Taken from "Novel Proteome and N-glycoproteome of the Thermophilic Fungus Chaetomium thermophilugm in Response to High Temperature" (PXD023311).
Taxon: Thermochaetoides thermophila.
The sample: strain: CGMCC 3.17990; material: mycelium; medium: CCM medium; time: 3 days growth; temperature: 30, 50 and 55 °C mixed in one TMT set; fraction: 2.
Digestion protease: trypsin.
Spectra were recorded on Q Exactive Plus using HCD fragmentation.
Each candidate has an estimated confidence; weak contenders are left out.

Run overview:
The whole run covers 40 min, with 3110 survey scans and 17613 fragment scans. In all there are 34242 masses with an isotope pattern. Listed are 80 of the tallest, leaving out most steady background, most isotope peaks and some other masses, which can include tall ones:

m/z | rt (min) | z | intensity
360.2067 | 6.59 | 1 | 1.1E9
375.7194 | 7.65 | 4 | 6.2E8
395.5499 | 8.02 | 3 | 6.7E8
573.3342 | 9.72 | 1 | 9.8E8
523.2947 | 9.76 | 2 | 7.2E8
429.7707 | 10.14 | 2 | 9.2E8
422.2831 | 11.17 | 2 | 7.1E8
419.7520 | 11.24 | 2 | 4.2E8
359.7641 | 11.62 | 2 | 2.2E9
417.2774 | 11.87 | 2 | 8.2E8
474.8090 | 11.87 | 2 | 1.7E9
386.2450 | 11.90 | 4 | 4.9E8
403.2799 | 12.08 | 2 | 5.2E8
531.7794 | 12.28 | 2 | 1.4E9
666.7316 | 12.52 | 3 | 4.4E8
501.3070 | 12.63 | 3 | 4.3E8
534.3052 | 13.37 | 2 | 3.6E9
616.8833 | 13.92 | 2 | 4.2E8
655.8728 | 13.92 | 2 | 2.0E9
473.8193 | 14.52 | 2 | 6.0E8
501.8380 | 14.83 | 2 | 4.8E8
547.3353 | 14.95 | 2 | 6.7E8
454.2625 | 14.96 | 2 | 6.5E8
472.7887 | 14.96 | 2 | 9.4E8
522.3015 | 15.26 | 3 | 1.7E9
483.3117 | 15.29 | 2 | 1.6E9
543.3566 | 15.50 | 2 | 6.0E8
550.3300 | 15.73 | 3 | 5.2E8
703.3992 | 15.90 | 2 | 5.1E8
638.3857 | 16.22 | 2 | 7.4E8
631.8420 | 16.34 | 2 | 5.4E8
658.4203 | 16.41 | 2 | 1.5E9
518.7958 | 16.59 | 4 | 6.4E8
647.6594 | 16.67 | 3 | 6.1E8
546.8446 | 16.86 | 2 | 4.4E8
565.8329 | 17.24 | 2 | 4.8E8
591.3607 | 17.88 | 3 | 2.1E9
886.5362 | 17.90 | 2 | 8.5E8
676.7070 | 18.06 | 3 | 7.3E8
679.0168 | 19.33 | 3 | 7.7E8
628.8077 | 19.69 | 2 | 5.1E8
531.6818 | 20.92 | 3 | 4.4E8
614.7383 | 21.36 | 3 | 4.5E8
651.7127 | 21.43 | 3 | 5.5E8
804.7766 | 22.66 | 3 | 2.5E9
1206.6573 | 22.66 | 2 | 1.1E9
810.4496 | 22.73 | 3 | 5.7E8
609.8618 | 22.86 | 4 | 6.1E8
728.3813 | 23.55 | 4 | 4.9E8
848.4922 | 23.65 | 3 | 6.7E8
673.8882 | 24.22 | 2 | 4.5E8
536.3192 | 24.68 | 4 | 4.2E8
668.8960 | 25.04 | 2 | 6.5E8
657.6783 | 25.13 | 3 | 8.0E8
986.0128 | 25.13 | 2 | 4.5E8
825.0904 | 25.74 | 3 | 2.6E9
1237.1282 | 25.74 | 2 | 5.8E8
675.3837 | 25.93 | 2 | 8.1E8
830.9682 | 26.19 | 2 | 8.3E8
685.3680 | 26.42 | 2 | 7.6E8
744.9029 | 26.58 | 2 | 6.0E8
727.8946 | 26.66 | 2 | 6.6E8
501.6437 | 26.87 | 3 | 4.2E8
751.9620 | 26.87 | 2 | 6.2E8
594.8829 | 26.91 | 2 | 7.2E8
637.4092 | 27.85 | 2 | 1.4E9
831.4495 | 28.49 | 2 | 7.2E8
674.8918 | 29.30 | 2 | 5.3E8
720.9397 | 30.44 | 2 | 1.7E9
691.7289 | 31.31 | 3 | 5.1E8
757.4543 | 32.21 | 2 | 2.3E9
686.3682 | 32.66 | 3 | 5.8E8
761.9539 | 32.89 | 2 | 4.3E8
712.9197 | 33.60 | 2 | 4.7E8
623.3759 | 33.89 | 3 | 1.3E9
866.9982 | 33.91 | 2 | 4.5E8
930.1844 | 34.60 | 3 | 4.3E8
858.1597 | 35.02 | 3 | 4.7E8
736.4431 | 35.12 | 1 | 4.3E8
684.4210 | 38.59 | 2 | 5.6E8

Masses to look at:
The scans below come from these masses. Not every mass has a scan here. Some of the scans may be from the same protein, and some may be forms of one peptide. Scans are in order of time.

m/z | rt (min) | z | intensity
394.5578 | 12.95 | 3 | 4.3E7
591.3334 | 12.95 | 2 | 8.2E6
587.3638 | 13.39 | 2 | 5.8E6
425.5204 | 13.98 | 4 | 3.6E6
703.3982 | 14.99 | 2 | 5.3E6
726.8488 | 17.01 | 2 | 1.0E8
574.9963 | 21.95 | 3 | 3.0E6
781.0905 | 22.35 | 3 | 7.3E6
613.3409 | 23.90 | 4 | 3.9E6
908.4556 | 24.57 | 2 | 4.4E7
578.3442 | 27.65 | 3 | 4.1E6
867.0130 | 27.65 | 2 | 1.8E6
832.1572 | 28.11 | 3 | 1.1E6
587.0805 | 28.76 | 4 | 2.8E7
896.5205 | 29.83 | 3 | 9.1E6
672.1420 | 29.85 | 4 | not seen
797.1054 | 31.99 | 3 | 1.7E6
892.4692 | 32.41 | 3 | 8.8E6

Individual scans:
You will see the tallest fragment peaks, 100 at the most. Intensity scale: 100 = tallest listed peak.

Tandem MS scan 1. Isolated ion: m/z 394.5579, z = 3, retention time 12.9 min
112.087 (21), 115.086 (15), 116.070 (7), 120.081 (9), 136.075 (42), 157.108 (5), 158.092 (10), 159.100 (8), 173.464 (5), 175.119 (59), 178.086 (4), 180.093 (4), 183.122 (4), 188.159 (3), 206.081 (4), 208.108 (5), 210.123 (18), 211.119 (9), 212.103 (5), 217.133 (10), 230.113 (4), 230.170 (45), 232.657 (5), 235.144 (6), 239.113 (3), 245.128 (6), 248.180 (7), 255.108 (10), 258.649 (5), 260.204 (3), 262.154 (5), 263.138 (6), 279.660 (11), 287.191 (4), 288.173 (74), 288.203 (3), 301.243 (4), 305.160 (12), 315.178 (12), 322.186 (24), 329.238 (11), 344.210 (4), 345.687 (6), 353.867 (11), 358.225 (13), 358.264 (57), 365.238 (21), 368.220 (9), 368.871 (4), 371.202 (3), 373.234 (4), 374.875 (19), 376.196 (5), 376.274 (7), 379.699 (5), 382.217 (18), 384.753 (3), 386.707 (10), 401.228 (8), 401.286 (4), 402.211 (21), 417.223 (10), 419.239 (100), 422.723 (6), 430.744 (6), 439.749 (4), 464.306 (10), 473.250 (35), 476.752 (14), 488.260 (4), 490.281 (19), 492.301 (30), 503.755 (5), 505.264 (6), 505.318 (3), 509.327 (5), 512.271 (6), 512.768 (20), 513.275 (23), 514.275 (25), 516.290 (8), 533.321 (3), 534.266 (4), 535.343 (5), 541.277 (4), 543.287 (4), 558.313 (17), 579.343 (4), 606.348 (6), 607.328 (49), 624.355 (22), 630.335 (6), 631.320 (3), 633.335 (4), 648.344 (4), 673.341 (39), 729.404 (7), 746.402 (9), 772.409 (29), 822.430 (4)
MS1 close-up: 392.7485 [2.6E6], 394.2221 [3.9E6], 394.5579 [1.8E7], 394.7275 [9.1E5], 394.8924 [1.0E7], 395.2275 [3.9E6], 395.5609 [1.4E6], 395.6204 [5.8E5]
Possible identities:
* [TMT6plex]-YVDRPFR [very strong]
Source protein: GOLD domain-containing protein (CTHT_0051870, G0SDI1, Chaetomium thermophilum)
Marked peaks: immonium R-NH3 at 112.087; immonium F at 120.081; immonium Y at 136.075; y1-H2O at 157.108; y1-NH3 at 158.092; y1 at 175.119; y3^2+ at 210.123; int(PF-CO) at 217.133; intact tag at 230.170; int(PF) at 245.128; y4-NH3^2+ at 279.660; y4^2+ at 288.173; y2-NH3 at 305.160; y2 at 322.186; y5^2+ at 345.687; a1 at 365.238; int(VDR) at 371.202; b4^2+ at 382.217; y6-NH3^2+ at 386.707; y3-H2O at 401.228; y3-NH3 at 402.211; y3 at 419.239; b5^2+ at 430.744; a2 at 464.306; b2 at 492.301; y4-NH3 at 558.313; b3 at 607.328; y5-NH3 at 673.341; b4-NH3 at 746.402; y6-NH3 at 772.409

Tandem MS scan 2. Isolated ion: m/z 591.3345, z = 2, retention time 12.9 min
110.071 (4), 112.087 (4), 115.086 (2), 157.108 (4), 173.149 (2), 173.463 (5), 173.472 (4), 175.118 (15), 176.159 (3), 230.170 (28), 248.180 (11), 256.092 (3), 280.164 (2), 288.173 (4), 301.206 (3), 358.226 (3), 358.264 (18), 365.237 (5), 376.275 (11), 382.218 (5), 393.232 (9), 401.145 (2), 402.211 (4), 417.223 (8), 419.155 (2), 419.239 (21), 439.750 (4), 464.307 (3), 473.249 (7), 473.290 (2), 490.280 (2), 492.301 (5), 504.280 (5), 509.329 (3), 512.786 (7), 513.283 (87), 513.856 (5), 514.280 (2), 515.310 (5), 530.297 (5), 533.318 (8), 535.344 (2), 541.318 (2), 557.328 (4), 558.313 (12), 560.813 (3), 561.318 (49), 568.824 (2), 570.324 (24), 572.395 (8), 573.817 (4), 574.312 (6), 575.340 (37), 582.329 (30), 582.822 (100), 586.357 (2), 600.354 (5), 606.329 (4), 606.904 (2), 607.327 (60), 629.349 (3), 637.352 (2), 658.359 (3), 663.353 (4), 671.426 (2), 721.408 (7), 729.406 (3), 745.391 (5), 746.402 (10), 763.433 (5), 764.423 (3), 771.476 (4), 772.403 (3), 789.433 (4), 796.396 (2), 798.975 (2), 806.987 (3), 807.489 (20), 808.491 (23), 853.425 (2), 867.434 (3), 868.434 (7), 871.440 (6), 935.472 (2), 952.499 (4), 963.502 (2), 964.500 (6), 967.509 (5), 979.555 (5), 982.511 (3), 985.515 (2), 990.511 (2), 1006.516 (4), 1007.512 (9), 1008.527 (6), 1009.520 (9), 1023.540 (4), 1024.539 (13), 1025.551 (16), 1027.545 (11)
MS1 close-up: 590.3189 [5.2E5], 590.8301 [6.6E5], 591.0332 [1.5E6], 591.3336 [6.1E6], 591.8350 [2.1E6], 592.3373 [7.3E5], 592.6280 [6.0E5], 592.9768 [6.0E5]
The same neutral mass as scan 1, at another charge and at about the same time. Recurring here: that scan's b2, b3, b4^2+, y1, y3 and y4^2+.
Possible identities:
* [TMT6plex]-YVDRPFR [strong]
Source protein: GOLD domain-containing protein (CTHT_0051870, G0SDI1, Chaetomium thermophilum)
Marked peaks: immonium R-NH3 at 112.087; y1-H2O at 157.108; y1 at 175.118; intact tag at 230.170; y4^2+ at 288.173; a1 at 365.237; b4^2+ at 382.218; b1 at 393.232; y3-NH3 at 402.211; y3 at 419.239; a2 at 464.307; b2 at 492.301; b6^2+ at 504.280; y4-H2O at 557.328; y4-NH3 at 558.313; y4 at 575.340; precursor-H2O^2+ at 582.329; precursor-NH3^2+ at 582.822; b3 at 607.327; b4-NH3 at 746.402; b4 at 763.433; y6-NH3 at 772.403; y6 at 789.433

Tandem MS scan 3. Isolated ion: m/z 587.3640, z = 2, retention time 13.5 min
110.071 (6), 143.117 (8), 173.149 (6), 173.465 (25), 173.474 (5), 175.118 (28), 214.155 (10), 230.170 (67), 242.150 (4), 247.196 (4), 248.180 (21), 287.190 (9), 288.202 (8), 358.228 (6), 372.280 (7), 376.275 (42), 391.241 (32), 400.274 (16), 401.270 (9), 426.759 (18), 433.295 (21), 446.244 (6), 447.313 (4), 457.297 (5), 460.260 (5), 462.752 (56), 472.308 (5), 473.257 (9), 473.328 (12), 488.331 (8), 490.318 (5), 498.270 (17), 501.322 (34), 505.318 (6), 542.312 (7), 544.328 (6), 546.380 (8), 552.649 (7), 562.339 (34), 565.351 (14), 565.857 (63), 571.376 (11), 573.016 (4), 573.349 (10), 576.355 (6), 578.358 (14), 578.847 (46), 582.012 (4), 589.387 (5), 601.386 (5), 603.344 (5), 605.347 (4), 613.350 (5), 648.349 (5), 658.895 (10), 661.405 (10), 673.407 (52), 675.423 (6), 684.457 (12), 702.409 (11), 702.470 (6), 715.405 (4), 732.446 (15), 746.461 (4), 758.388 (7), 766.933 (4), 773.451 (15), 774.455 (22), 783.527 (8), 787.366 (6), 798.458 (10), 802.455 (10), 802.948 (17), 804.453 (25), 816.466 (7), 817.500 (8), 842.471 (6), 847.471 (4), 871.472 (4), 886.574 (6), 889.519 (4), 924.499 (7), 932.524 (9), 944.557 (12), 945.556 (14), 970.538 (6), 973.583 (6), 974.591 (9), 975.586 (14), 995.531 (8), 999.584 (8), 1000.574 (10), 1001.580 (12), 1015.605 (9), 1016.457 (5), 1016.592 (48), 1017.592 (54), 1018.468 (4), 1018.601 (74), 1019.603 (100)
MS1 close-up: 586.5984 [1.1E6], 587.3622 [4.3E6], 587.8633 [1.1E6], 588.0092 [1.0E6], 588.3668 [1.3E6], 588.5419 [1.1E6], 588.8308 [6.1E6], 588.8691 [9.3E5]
Possible identities:
* [TMT6plex]-GLTPAEK[TMT6plex] [very strong]
Source protein: Ribokinase (CTHT_0030580, G0S3T6, Chaetomium thermophilum)
Marked peaks: intact tag at 230.170; b1 at 287.190; a2 at 372.280; y1 at 376.275; b2 at 400.274; a3 at 473.328; b3 at 501.322; y2 at 505.318; y3 at 576.355; precursor-H2O^2+ at 578.358; precursor-NH3^2+ at 578.847; y4 at 673.407; y5 at 774.455; b6 at 798.458

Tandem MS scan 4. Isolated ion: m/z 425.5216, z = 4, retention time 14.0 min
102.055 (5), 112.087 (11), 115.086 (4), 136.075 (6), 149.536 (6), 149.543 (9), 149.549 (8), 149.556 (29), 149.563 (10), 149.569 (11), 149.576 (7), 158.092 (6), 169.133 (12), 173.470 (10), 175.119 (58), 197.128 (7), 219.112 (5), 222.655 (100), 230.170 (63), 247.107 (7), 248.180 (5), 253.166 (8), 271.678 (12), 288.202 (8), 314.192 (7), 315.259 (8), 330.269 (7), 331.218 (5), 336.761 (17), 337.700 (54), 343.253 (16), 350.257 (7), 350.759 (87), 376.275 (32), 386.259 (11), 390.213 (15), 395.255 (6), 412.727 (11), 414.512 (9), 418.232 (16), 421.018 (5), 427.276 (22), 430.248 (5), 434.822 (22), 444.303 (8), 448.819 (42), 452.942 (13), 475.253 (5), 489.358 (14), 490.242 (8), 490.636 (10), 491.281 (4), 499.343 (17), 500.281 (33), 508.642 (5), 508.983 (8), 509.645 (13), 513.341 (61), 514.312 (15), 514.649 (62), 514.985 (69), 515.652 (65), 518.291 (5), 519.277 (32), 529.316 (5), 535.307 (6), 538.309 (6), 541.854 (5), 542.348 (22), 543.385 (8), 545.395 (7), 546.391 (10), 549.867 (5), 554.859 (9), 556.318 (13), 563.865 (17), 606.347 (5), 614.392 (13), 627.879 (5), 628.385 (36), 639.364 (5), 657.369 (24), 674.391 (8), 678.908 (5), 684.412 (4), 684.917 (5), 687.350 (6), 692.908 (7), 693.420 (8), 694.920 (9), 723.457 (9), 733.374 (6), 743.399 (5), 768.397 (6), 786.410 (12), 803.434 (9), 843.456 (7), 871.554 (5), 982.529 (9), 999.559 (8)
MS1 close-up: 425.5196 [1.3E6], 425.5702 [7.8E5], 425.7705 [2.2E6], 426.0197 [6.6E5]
Possible identities:
* [TMT6plex]-LK[TMT6plex]PVETELRR [very strong]
Source protein: GOLD domain-containing protein (CTHT_0051870, G0SDI1, Chaetomium thermophilum)
Marked peaks: immonium E at 102.055; immonium R-NH3 at 112.087; y1-NH3 at 158.092; int(PV-CO) at 169.133; y1 at 175.119; int(PV) at 197.128; y3^2+ at 222.655; intact tag at 230.170; y2-NH3 at 314.192; a1 at 315.259; y2 at 331.218; y5^2+ at 337.700; b1 at 343.253; b2^2+ at 350.759; precursor-H2O^4+ at 421.018; y3-NH3 at 427.276; y3 at 444.303; b4^2+ at 448.819; y9^3+ at 452.942; y8^2+ at 500.281; b9^3+ at 508.983; b5^2+ at 513.341; b6-H2O^2+ at 554.859; y4-NH3 at 556.318; b6^2+ at 563.865; b7^2+ at 628.385; y5-NH3 at 657.369; y5 at 674.391; y9^2+ at 678.908; y6-NH3 at 786.410; y6 at 803.434; y8-NH3 at 982.529; y8 at 999.559

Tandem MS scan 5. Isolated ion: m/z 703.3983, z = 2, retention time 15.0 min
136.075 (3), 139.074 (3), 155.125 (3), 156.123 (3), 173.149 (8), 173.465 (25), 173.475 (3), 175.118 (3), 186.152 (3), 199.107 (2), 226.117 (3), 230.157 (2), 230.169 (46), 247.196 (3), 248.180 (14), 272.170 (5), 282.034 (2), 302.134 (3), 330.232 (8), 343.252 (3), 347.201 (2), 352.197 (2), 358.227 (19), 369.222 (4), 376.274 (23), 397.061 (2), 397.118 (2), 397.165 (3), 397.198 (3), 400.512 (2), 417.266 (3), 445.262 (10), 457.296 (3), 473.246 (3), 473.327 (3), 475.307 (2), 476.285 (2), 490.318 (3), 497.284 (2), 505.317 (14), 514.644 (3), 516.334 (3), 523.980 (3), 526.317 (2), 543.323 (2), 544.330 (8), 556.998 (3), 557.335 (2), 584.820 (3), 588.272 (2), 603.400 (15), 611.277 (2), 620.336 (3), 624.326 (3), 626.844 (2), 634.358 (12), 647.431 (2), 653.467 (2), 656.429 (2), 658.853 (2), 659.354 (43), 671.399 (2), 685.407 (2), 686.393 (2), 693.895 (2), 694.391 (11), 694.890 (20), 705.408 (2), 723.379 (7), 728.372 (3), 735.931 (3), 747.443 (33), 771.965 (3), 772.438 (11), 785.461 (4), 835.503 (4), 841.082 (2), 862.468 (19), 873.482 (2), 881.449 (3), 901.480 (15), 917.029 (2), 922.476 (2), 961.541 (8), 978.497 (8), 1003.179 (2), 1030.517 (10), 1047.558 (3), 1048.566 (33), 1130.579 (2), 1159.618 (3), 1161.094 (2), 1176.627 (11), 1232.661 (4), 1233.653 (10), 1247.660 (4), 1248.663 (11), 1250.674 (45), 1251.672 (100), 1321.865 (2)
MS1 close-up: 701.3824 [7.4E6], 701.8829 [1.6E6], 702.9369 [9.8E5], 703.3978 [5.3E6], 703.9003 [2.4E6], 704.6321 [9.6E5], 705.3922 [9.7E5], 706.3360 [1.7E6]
Possible identities:
* [TMT6plex]-QSVDIEEK[TMT6plex] [very strong]
Source protein: Calcofluor white hypersensitive protein (CTHT_0051050, G0SDA2, Chaetomium thermophilum)
Marked peaks: intact tag at 230.169; int(SVD) at 302.134; a1 at 330.232; b1 at 358.227; y1 at 376.274; a2 at 417.266; b2 at 445.262; y2 at 505.317; a3 at 516.334; b3-H2O at 526.317; b3 at 544.330; y3 at 634.358; b4 at 659.354; precursor-H2O^2+ at 694.391; precursor-NH3^2+ at 694.890; y4 at 747.443; b5 at 772.438; y5 at 862.468; a6 at 873.482; b6 at 901.480; y6 at 961.541; b7 at 1030.517; y7 at 1048.566

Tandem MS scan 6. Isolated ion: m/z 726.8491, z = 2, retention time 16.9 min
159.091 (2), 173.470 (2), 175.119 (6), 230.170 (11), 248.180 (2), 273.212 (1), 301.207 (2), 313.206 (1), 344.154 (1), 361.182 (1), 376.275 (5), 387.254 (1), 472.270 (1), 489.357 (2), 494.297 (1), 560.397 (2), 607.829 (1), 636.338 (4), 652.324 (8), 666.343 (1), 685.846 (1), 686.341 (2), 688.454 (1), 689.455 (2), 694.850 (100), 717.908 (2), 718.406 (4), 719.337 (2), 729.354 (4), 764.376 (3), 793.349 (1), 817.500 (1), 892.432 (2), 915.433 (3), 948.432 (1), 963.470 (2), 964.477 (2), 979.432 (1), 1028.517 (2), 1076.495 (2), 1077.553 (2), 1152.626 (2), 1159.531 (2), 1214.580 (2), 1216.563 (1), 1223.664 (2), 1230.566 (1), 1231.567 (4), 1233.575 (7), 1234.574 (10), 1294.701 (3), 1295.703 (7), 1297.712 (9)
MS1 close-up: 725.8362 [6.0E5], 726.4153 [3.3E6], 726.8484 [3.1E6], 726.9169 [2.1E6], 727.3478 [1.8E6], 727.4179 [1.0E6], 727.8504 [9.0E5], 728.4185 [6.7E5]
Possible identities:
* [TMT6plex]-M[Oxidation]QC[Carbamidomethyl]QWLGER [strong]
Source protein: UDP-galactopyranose mutase-like protein (CTHT_0002740, G0RZF1, Chaetomium thermophilum)
Marked peaks: immonium W at 159.091; y1 at 175.119; intact tag at 230.170; y3-NH3 at 344.154; y3 at 361.182; precursor-CH4SO^2+ at 694.850; b4-CH4SO at 729.354; b4 at 793.349; b5-CH4SO at 915.433; y7 at 948.432; b5 at 979.432; b6-CH4SO at 1028.517; y8 at 1076.495; b8-CH4SO at 1214.580
Likely co-fragmented peptide: [TMT6plex]-AGNYEQALK[TMT6plex], charge 2, m/z 726.42; its peaks: y1 at 376.275; b3 at 472.270; y2 at 489.357; y3 at 560.397; y4 at 688.454; b5 at 764.376; y5 at 817.500; b6 at 892.432; b7 at 963.470

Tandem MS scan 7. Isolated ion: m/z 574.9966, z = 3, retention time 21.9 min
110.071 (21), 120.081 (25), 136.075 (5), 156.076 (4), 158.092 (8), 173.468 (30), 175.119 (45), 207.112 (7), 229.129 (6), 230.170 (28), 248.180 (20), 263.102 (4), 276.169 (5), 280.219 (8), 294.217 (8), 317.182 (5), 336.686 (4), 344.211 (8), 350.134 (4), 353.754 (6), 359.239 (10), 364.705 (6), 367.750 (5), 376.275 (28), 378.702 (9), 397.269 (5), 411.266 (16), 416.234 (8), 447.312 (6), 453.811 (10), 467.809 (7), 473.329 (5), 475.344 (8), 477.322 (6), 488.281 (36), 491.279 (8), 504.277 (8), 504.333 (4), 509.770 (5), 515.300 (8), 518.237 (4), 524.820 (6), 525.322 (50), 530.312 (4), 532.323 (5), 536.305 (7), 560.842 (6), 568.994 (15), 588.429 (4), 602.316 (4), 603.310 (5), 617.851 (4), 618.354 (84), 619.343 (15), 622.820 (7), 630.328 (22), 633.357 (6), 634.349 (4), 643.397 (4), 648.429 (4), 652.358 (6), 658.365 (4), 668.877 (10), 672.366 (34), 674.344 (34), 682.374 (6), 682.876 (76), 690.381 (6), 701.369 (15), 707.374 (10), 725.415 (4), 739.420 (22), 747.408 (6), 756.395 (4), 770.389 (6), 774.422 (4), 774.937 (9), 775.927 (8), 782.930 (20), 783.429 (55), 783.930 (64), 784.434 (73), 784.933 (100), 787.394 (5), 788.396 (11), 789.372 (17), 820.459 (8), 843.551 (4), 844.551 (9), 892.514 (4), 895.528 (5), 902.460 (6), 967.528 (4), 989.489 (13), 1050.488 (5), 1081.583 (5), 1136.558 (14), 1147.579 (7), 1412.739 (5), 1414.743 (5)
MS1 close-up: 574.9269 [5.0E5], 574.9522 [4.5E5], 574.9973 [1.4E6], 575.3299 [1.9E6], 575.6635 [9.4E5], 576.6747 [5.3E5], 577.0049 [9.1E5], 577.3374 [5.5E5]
Possible identities:
* [TMT6plex]-K[TMT6plex]FSLDADELAR [very strong]
Source protein: RING-type domain-containing protein (CTHT_0026000, G0S6A0, Chaetomium thermophilum)
Marked peaks: immonium F at 120.081; y1-NH3 at 158.092; y1 at 175.119; y2-NH3 at 229.129; intact tag at 230.170; b1^2+ at 294.217; y3 at 359.239; b2^2+ at 367.750; b3^2+ at 411.266; b4^2+ at 467.809; y4 at 488.281; b5^2+ at 525.322; b6^2+ at 560.842; precursor-H2O^3+ at 568.994; y5 at 603.310; b7^2+ at 618.354; y6 at 674.344; b8^2+ at 682.876; b9^2+ at 739.420; b10^2+ at 774.937; y7 at 789.372; y8 at 902.460; y9 at 989.489; y10 at 1136.558

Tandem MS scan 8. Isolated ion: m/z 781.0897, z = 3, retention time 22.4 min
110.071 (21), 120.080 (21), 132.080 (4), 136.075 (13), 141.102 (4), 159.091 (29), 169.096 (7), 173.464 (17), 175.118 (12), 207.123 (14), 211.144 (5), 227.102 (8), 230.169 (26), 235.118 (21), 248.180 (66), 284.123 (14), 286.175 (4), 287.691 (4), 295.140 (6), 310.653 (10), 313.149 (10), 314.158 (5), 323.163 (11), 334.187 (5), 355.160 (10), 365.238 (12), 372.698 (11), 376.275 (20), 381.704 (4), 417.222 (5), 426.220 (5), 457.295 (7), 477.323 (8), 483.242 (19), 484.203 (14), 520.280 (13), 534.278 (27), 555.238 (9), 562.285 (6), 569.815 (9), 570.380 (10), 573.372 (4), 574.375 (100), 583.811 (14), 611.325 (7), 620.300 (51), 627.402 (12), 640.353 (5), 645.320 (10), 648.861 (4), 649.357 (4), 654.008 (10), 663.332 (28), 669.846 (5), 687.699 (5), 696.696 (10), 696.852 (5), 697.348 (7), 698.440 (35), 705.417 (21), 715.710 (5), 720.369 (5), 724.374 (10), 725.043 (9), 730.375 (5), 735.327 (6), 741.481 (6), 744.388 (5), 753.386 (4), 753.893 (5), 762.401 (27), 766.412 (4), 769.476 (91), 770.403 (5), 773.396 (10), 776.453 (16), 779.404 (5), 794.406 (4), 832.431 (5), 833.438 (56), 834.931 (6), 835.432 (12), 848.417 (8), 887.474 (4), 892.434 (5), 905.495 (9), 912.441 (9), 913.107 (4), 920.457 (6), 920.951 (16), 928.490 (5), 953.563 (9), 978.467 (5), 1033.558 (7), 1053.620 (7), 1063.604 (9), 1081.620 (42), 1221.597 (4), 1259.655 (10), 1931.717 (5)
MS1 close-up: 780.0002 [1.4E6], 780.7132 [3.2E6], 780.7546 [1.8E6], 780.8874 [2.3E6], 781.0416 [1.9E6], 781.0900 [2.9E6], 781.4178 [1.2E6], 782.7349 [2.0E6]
Possible identities:
* [TMT6plex]-NLLGAAPSQPEGAEAMPTK[TMT6plex] selected as M+1 [very strong]
Source protein: Cleavage and polyadenylation specificity factor subunit 2 (CTHT_0017020, G0S2F2, Chaetomium thermophilum)
Marked peaks: intact tag at 230.169; int(PEG) at 284.123; y3^2+ at 287.691; int(PSQ-H2O) at 295.140; int(PSQ) at 313.149; int(QPE) at 355.160; y1 at 376.275; b2 at 457.295; y2 at 477.323; int(PEGAE) at 484.203; int(PEGAEA) at 555.238; b3 at 570.380; y3 at 574.375; b4 at 627.402; b5 at 698.440; y4 at 705.417; a6 at 741.481; b6 at 769.476; y5 at 776.453; y6 at 905.495; b8 at 953.563; y8 at 1033.558; a9 at 1053.620; b9-H2O at 1063.604; b9 at 1081.620; y10 at 1259.655

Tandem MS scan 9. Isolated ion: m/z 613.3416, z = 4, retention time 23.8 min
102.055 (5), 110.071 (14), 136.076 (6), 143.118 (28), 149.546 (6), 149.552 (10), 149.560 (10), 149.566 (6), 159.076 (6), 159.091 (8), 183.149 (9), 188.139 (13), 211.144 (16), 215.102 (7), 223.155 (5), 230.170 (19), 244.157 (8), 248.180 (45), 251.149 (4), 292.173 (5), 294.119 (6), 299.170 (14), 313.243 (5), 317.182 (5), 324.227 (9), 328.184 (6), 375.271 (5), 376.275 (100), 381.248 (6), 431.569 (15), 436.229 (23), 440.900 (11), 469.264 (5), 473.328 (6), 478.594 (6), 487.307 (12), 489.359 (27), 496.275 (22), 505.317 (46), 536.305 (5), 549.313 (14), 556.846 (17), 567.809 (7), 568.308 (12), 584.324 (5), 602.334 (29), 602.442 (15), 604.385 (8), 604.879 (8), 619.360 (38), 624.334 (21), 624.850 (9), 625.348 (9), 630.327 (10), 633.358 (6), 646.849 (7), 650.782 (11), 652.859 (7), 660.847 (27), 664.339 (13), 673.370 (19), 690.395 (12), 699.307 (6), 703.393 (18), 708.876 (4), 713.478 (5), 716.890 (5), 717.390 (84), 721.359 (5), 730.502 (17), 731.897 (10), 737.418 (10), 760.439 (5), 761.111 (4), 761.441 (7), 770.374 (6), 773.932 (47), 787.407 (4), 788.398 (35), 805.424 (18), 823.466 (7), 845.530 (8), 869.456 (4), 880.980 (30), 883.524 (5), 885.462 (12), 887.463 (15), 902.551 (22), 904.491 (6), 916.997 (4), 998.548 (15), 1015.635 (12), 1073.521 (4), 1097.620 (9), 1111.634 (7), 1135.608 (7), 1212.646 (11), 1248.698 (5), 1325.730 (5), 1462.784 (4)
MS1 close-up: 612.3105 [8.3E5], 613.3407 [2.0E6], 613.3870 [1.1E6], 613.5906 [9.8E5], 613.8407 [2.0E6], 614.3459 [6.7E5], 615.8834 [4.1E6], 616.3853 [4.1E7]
Possible identities:
* [TMT6plex]-LQH[Carbamidomethyl]IDGPSWLIVDANEK[TMT6plex] [weak]
* [TMT6plex]-LQHID[Carbamidomethyl]GPSWLIVDANEK[TMT6plex] [very weak]
Positional isomers that this scan does not fully resolve.
Source protein: UDP-galactopyranose mutase-like protein (CTHT_0002740, G0RZF1, Chaetomium thermophilum), if the peptide is right
Marked peaks (top candidate): immonium E at 102.055; immonium H at 110.071; immonium W at 159.091; int(VD) at 215.102; intact tag at 230.170; y2-H2O^2+ at 244.157; int(IVD) at 328.184; y1 at 376.275; int(QH[Carbamidomethyl]I) at 436.229; y2-H2O at 487.307; y2 at 505.317; b8^2+ at 567.809; y3-NH3 at 602.334; y3 at 619.360; b9^2+ at 660.847; y4-NH3 at 673.370; y4 at 690.395; b10-NH3^2+ at 708.876; b10^2+ at 717.390; b11^2+ at 773.932; y5-H2O at 787.407; y5-NH3 at 788.398; y5 at 805.424; b12^2+ at 823.466; b13^2+ at 880.980; y6-NH3 at 887.463; y6 at 904.491

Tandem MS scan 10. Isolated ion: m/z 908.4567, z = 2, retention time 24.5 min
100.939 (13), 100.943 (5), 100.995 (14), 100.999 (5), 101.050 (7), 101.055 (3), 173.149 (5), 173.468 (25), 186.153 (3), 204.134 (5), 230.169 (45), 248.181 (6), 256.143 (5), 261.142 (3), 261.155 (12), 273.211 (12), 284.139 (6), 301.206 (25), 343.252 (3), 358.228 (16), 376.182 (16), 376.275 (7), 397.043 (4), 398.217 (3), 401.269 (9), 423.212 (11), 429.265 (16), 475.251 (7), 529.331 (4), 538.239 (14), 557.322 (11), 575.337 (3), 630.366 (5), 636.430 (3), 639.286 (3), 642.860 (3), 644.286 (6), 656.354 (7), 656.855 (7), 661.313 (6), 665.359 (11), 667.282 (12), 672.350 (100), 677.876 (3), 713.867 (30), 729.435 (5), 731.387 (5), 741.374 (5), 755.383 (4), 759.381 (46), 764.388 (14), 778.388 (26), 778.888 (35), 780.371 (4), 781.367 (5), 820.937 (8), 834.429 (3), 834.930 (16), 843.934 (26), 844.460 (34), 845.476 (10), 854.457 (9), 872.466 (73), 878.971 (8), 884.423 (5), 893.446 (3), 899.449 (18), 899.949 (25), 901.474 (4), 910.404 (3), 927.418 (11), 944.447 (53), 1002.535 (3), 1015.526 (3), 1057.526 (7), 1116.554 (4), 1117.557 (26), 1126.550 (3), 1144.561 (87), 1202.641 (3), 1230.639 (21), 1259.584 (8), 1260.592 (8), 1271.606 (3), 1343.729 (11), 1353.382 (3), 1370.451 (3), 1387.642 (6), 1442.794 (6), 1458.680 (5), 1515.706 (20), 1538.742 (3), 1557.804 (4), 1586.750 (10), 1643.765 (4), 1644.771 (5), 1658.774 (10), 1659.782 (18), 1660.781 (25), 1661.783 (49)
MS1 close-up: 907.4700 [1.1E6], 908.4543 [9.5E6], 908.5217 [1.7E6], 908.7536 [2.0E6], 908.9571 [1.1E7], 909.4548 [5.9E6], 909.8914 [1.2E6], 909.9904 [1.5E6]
Possible identities:
* [TMT6plex]-AGAQDSIPWRDELE [very strong]
Source protein: Ribokinase (CTHT_0030580, G0S3T6, Chaetomium thermophilum)
Marked peaks: intact tag at 230.169; int(PW-CO) at 256.143; y2 at 261.142; a1 at 273.211; int(PW) at 284.139; b1 at 301.206; b2 at 358.228; a3 at 401.269; b3 at 429.265; a4 at 529.331; b4 at 557.322; y5-NH3 at 644.286; b10^2+ at 656.354; b10^2+ 13C at 656.855; y5 at 661.313; b5 at 672.350; b11^2+ at 713.867; a6 at 731.387; b6-H2O at 741.374; b6 at 759.381; b12^2+ at 778.388; b12^2+ 13C at 778.888; b13^2+ at 834.930; b7-H2O at 854.457; b7 at 872.466; precursor-H2O^2+ at 899.449; precursor-NH3^2+ at 899.949; y7-NH3 at 927.418; y7 at 944.447; y8 at 1057.526; y9-H2O at 1126.550; y9 at 1144.561; y10 at 1259.584; y10 13C at 1260.592; y11 at 1387.642; y12 at 1458.680; y13 at 1515.706; b12-NH3 at 1538.742

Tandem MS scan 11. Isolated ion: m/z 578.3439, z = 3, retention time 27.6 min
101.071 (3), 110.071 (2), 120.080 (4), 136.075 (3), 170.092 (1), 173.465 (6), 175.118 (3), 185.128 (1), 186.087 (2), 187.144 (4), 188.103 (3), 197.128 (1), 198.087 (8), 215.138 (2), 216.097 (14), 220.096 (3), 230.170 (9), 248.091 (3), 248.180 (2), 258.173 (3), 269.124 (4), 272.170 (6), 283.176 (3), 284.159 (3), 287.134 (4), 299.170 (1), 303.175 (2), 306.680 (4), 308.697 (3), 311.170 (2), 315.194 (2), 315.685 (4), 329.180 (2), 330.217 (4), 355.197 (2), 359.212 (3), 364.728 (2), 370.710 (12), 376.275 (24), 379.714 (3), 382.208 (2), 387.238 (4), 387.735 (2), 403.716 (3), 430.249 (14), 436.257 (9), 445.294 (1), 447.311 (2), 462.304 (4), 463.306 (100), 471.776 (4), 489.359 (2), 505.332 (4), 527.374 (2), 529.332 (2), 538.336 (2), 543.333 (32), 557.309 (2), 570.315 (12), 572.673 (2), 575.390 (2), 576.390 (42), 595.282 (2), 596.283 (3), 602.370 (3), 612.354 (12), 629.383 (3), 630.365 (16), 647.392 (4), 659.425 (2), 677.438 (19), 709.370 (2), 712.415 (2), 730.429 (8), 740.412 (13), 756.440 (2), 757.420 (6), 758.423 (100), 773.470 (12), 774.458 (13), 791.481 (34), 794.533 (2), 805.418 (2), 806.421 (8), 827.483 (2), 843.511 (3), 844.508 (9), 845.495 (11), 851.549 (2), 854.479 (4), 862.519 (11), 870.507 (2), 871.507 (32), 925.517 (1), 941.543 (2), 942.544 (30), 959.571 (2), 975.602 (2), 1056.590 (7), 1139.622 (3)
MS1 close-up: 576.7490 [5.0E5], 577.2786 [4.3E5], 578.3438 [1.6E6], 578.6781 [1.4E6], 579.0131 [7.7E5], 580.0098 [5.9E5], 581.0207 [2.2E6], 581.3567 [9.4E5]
Possible identities:
* [TMT6plex]-EAISQLANTLSK[TMT6plex] [very strong]
Source protein: PLC-like phosphodiesterase (CTHT_0055630, G0SC23, Chaetomium thermophilum)
Marked peaks: immonium Q at 101.071; int(AI) at 185.128; int(AN) at 186.087; int(TL-CO) at 187.144; int(SQ-CO) at 188.103; int(TL-H2O) at 197.128; int(SQ-H2O) at 198.087; int(TL) at 215.138; int(SQ) at 216.097; intact tag at 230.170; int(ANT-H2O) at 269.124; int(ANT) at 287.134; int(LAN) at 299.170; int(ISQ-H2O) at 311.170; int(ISQ) at 329.180; y4-H2O^2+ at 330.217; b1 at 359.212; y1 at 376.275; y5-H2O^2+ at 387.238; y5-NH3^2+ at 387.735; b2 at 430.249; y2-H2O at 445.294; y2 at 463.306; b3 at 543.333; precursor-NH3^3+ at 572.673; y3 at 576.390; a4 at 602.370; b4-H2O at 612.354; b4 at 630.365; y4-H2O at 659.425; y4 at 677.438; a5 at 730.429; b5-H2O at 740.412; b5 at 758.423; y5-H2O at 773.470; y5-NH3 at 774.458; y5 at 791.481; a6 at 843.511; y6-H2O at 844.508; y6-NH3 at 845.495; b6-NH3 at 854.479; y6 at 862.519; b6 at 871.507; b7-NH3 at 925.517; b7 at 942.544; y7 at 975.602; b8 at 1056.590; b9-H2O at 1139.622

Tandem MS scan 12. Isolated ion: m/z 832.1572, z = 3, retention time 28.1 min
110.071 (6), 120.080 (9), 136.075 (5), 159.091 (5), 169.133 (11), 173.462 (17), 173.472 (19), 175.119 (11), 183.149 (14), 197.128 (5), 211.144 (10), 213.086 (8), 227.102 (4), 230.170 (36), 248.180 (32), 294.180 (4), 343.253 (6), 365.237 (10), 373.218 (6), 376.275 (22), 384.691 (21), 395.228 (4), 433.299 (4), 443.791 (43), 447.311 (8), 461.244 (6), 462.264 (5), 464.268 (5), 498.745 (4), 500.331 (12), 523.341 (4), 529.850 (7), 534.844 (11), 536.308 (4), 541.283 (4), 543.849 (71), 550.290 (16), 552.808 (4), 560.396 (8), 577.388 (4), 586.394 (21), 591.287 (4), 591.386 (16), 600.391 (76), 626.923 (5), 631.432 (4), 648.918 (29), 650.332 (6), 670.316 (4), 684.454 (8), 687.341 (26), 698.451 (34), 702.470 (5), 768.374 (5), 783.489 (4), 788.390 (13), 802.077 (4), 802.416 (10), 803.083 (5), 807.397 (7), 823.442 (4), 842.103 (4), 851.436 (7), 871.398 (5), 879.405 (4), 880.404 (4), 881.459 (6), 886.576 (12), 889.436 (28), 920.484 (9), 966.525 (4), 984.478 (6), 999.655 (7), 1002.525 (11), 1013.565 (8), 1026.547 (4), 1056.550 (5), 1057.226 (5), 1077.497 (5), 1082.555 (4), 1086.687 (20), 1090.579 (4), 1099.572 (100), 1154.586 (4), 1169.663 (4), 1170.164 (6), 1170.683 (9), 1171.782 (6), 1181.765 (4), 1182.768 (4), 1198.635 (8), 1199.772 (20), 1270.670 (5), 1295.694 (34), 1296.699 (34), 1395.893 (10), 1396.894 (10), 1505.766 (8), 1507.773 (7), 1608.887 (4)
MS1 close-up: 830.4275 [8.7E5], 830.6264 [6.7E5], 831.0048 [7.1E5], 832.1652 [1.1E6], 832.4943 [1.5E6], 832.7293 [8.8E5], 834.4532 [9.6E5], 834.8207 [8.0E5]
Possible identities:
* [TMT6plex]-AK[TMT6plex]LDLSLPVPLTTPETANR [very strong]
Source protein: Cleavage and polyadenylation specificity factor subunit 2 (CTHT_0017020, G0S2F2, Chaetomium thermophilum)
Marked peaks: int(PV-CO) at 169.133; y1 at 175.119; int(LP-CO) at 183.149; int(PV) at 197.128; int(LP) at 211.144; int(PE) at 227.102; intact tag at 230.170; int(PVP) at 294.180; b4^2+ at 443.791; y4 at 461.244; b5^2+ at 500.331; b6-H2O^2+ at 534.844; y10-H2O^2+ at 541.283; b6^2+ at 543.849; y10^2+ at 550.290; b7-H2O^2+ at 591.386; b7^2+ at 600.391; b8^2+ at 648.918; y6-NH3 at 670.316; y6 at 687.341; b9^2+ at 698.451; y7 at 788.390; b4 at 886.576; y8 at 889.436; b5 at 999.655; y9 at 1002.525; y10-NH3 at 1082.555; b6 at 1086.687; y10 at 1099.572; a7 at 1171.782; b7-H2O at 1181.765; b7-H2O 13C at 1182.768; y11 at 1198.635; b7 at 1199.772; y12 at 1295.694; y12 13C at 1296.699; b9 at 1395.893; b9 13C at 1396.894; y15 at 1608.887

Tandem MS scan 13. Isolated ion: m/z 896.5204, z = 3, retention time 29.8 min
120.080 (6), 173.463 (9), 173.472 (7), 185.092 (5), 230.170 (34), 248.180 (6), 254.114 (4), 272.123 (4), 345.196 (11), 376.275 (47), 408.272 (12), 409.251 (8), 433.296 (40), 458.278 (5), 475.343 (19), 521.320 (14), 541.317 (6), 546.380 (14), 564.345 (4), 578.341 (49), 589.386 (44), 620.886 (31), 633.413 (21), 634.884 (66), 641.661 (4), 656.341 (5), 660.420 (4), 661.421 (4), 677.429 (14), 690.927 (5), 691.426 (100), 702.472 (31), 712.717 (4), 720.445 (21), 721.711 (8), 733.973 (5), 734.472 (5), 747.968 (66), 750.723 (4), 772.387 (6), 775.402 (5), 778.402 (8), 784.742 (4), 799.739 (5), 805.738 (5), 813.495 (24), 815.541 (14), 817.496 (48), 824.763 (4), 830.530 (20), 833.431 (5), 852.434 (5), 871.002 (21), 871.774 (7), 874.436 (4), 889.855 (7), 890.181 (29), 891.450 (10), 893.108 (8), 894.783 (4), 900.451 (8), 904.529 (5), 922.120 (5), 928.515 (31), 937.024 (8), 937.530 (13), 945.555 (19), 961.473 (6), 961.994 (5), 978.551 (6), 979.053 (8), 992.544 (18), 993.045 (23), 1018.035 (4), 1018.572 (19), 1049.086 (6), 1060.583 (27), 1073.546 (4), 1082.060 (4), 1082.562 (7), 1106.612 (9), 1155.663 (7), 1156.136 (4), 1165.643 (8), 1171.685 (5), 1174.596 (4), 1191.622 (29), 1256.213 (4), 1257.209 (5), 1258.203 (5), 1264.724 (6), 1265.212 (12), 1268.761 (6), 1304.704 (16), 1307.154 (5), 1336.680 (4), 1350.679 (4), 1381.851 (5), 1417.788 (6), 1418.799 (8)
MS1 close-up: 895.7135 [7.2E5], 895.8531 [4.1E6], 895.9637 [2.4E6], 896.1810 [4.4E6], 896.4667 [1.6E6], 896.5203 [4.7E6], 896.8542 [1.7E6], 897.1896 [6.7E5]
Possible identities:
* [TMT6plex]-DIK[TMT6plex]PENILLMDDQLNVK[TMT6plex] selected as M+2 [very strong]
Source protein: Uncharacterized protein (CTHT_0054330, G0SBP7, Chaetomium thermophilum)
Marked peaks: intact tag at 230.170; b1 at 345.196; y1 at 376.275; b3^2+ at 408.272; b2 at 458.278; y2 at 475.343; b5^2+ at 521.320; b6^2+ at 578.341; y3 at 589.386; b7^2+ at 634.884; b8^2+ at 691.426; y4 at 702.472; b9^2+ at 747.968; b10^2+ at 813.495; b3 at 815.541; y5 at 830.530; b11^2+ at 871.002; precursor-H2O^3+ at 889.855; precursor-NH3^3+ at 890.181; b12^2+ at 928.515; y6 at 945.555; b13^2+ at 992.544; b13^2+ 13C at 993.045; b14^2+ at 1049.086; y7 at 1060.583; y8-NH3 at 1174.596; y8 at 1191.622; b7 at 1268.761; y9 at 1304.704; b8 at 1381.851; y10 at 1417.788; y10 13C at 1418.799

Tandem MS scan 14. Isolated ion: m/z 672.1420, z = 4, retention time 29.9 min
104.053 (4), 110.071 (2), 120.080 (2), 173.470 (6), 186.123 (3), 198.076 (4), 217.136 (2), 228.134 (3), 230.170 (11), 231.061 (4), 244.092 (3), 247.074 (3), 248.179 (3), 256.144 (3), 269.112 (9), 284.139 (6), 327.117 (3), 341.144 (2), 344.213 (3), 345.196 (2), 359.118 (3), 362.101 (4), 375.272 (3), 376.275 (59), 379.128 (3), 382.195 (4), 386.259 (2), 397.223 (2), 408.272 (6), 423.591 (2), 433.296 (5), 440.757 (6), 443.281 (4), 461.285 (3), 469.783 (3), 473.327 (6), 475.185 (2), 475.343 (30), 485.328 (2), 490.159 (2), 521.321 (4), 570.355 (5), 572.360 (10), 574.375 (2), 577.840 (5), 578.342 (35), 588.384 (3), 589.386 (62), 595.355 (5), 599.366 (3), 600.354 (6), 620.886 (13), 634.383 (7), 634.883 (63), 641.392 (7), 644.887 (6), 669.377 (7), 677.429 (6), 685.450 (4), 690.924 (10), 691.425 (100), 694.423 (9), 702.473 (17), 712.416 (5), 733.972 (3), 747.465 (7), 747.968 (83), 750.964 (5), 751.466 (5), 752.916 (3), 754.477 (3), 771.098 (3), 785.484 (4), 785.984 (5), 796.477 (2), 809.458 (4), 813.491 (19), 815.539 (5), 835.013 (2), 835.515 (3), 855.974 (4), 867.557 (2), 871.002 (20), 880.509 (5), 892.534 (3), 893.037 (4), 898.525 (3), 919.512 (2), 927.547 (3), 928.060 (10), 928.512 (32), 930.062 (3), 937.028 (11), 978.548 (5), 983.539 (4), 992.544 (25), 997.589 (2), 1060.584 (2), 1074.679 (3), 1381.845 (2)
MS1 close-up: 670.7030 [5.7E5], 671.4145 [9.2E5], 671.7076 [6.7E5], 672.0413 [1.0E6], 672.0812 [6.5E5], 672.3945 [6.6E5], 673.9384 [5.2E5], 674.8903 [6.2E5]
Possible identities:
* [TMT6plex]-DIK[TMT6plex]PENILLMDDQLNVK[TMT6plex] [very strong]
Source protein: Uncharacterized protein (CTHT_0054330, G0SBP7, Chaetomium thermophilum)
Marked peaks: immonium M at 104.053; int(NI) at 228.134; intact tag at 230.170; int(DD) at 231.061; int(EN) at 244.092; int(MD) at 247.074; int(PEN) at 341.144; b1 at 345.196; int(DDQ) at 359.118; int(MDD) at 362.101; y1 at 376.275; b3^2+ at 408.272; int(LMDD) at 475.185; y2 at 475.343; int(MDDQ) at 490.159; b5^2+ at 521.321; y3-NH3 at 572.360; b6^2+ at 578.342; y3 at 589.386; b7^2+ at 634.883; y4-NH3 at 685.450; b8^2+ at 691.425; y4 at 702.473; b9^2+ at 747.968; b10^2+ at 813.491; b3 at 815.539; b11^2+ at 871.002; b12-H2O^2+ at 919.512; y6-H2O at 927.547; b12^2+ at 928.512; b13-H2O^2+ at 983.539; b13^2+ at 992.544; y7 at 1060.584; b8 at 1381.845

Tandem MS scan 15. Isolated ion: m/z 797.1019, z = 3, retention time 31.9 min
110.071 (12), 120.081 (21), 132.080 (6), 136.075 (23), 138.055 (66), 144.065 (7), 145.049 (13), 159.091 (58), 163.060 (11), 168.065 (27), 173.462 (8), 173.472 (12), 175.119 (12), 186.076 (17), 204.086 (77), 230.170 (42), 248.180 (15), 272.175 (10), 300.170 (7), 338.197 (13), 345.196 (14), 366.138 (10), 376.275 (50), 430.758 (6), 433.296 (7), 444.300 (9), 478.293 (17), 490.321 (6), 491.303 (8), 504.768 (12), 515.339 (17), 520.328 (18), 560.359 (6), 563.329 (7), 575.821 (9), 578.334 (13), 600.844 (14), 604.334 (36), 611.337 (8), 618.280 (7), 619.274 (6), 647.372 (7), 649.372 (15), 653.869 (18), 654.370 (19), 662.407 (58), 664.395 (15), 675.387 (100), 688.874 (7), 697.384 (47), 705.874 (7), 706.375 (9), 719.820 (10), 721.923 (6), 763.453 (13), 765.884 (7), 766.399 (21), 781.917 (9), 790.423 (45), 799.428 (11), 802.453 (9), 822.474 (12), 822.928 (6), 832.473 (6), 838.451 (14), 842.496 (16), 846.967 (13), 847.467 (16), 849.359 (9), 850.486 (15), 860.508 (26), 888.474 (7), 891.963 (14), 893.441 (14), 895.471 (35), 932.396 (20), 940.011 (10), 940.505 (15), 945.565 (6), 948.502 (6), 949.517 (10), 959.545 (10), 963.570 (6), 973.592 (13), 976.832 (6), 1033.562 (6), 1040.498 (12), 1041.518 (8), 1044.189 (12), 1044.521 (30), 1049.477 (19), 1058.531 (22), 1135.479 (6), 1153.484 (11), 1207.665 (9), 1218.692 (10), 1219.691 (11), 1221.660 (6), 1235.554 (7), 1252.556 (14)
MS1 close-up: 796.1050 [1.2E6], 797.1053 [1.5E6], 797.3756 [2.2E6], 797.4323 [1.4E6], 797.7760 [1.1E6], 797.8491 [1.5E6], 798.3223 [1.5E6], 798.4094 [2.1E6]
Possible identities:
* [TMT6plex]-TIAFPTISTGIYGYPSDK[TMT6plex] [very strong]
Source protein: Macro domain-containing protein (CTHT_0030920, G0S469, Chaetomium thermophilum)
Marked peaks: immonium F at 120.081; immonium Y at 136.075; intact tag at 230.170; y4^2+ at 338.197; y1 at 376.275; b2 at 444.300; y2 at 491.303; b3 at 515.339; y3 at 578.334; b4 at 662.407; y4 at 675.387; y5 at 838.451; b6-H2O at 842.496; b6 at 860.508; y6 at 895.471; b7 at 973.592; y7-NH3 at 1041.518; y7 at 1058.531; b10 at 1218.692; b10 13C at 1219.691

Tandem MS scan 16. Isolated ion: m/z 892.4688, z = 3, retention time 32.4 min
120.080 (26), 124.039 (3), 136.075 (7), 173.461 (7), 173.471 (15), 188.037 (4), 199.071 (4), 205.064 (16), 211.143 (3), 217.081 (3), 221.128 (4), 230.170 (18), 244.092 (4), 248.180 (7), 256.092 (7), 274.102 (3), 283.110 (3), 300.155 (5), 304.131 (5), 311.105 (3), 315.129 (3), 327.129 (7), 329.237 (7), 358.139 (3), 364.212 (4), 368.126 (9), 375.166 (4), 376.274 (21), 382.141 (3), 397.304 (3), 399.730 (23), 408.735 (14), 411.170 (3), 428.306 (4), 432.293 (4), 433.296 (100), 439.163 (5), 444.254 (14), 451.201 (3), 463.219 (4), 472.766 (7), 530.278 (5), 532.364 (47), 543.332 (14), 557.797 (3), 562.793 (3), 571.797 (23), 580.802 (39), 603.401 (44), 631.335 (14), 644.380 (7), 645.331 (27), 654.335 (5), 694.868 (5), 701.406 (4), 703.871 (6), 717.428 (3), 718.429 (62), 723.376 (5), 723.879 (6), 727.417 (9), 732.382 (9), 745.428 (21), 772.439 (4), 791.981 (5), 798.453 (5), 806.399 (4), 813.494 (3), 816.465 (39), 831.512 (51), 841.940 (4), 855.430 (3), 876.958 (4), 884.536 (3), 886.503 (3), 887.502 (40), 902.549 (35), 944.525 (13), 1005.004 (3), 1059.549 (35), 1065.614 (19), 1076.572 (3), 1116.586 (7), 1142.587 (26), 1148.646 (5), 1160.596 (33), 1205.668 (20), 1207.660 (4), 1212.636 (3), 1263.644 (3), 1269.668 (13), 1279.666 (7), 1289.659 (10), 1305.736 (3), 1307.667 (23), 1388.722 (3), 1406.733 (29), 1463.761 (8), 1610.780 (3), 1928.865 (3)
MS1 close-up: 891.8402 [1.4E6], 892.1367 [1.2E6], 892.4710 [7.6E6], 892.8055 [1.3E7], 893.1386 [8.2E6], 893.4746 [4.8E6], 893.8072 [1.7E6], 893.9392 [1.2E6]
Possible identities:
* [TMT6plex]-VVDTTAAGDTFVGM[Oxidation]YALDAVGK[TMT6plex] [very strong]
Source protein: Ribokinase (CTHT_0030580, G0S3T6, Chaetomium thermophilum)
Marked peaks: immonium F at 120.080; immonium Y at 136.075; int(DT-H2O) at 199.071; int(GM[Oxidation]) at 205.064; int(DT) at 217.081; intact tag at 230.170; int(AGD) at 244.092; int(GDT-H2O) at 256.092; int(GDT) at 274.102; int(M[Oxidation]Y-CO) at 283.110; int(ALD) at 300.155; int(VGM[Oxidation]) at 304.131; int(M[Oxidation]Y) at 311.105; int(AAGD) at 315.129; b1 at 329.237; int(GM[Oxidation]Y) at 368.126; y1 at 376.274; int(M[Oxidation]YA) at 382.141; b2 at 428.306; y2 at 433.296; int(GM[Oxidation]YA) at 439.163; int(FVGM[Oxidation]) at 451.201; int(DTFV) at 463.219; y3 at 532.364; b3 at 543.332; y4 at 603.401; b4 at 644.380; y5-NH3 at 701.406; a5 at 717.428; y5 at 718.429; b5-H2O at 727.417; b5 at 745.428; b6-H2O at 798.453; y6-H2O at 813.494; b6 at 816.465; y6 at 831.512; y7-H2O at 884.536; b7 at 887.502; y7 at 902.549; b8 at 944.525; b9 at 1059.549; y8 at 1065.614; b10-H2O at 1142.587; y9-CH4SO at 1148.646; b10 at 1160.596; y10-CH4SO at 1205.668; y9 at 1212.636; y10 at 1269.668; a11 at 1279.666; b11-H2O at 1289.659; b11 at 1307.667; b12-H2O at 1388.722; b12 at 1406.733; b13 at 1463.761; b14 at 1610.780

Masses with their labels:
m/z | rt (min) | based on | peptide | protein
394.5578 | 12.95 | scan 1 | [TMT6plex]-YVDRPFR | GOLD domain-containing protein (G0SDI1)
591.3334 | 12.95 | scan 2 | [TMT6plex]-YVDRPFR | GOLD domain-containing protein (G0SDI1)
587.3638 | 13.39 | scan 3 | [TMT6plex]-GLTPAEK[TMT6plex] | Ribokinase (G0S3T6)
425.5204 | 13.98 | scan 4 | [TMT6plex]-LK[TMT6plex]PVETELRR | GOLD domain-containing protein (G0SDI1)
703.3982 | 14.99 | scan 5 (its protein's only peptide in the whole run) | [TMT6plex]-QSVDIEEK[TMT6plex] | Calcofluor white hypersensitive protein (G0SDA2) (rests on one peptide)
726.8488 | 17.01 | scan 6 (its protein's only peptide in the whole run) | [TMT6plex]-M[Oxidation]QC[Carbamidomethyl]QWLGER | UDP-galactopyranose mutase-like protein (G0RZF1) (rests on one peptide)
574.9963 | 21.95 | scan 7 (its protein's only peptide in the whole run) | [TMT6plex]-K[TMT6plex]FSLDADELAR | RING-type domain-containing protein (G0S6A0) (rests on one peptide)
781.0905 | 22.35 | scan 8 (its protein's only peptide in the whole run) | [TMT6plex]-NLLGAAPSQPEGAEAMPTK[TMT6plex] selected as M+1 | Cleavage and polyadenylation specificity factor subunit 2 (G0S2F2) (rests on one peptide)
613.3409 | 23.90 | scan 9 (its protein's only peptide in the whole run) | [TMT6plex]-LQH[Carbamidomethyl]IDGPSWLIVDANEK[TMT6plex] (uncertain) | UDP-galactopyranose mutase-like protein (G0RZF1), if the peptide is right (rests on one peptide)
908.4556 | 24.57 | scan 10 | [TMT6plex]-AGAQDSIPWRDELE | Ribokinase (G0S3T6)
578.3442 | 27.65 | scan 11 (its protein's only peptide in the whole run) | [TMT6plex]-EAISQLANTLSK[TMT6plex] | PLC-like phosphodiesterase (G0SC23) (rests on one peptide)
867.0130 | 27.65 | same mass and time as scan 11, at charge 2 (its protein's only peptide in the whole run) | [TMT6plex]-EAISQLANTLSK[TMT6plex] | PLC-like phosphodiesterase (G0SC23) (rests on one peptide)
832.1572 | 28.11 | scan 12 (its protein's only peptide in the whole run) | [TMT6plex]-AK[TMT6plex]LDLSLPVPLTTPETANR | Cleavage and polyadenylation specificity factor subunit 2 (G0S2F2) (rests on one peptide)
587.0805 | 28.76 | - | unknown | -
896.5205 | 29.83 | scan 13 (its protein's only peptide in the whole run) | [TMT6plex]-DIK[TMT6plex]PENILLMDDQLNVK[TMT6plex] selected as M+2 | Uncharacterized protein (G0SBP7) (rests on one peptide)
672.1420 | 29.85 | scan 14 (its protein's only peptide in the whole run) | [TMT6plex]-DIK[TMT6plex]PENILLMDDQLNVK[TMT6plex] | Uncharacterized protein (G0SBP7) (rests on one peptide)
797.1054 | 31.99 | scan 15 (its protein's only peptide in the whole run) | [TMT6plex]-TIAFPTISTGIYGYPSDK[TMT6plex] | Macro domain-containing protein (G0S469) (rests on one peptide)
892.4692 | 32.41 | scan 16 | [TMT6plex]-VVDTTAAGDTFVGM[Oxidation]YALDAVGK[TMT6plex] | Ribokinase (G0S3T6)

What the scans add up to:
- Scans 1, 2 and 4: 2 peptides of GOLD domain-containing protein (CTHT_0051870, G0SDI1, Chaetomium thermophilum). These scans cover residues 115-121 and 145-154 of its 219 residues.
- Scans 3, 10 and 16: 3 peptides of Ribokinase (CTHT_0030580, G0S3T6, Chaetomium thermophilum). These scans cover residues 262-268, 271-292 and 317-330 of its 330 residues.
- Scans 8 and 12: 2 peptides of Cleavage and polyadenylation specificity factor subunit 2 (CTHT_0017020, G0S2F2, Chaetomium thermophilum). These scans cover residues 777-795 and 873-891 of its 998 residues.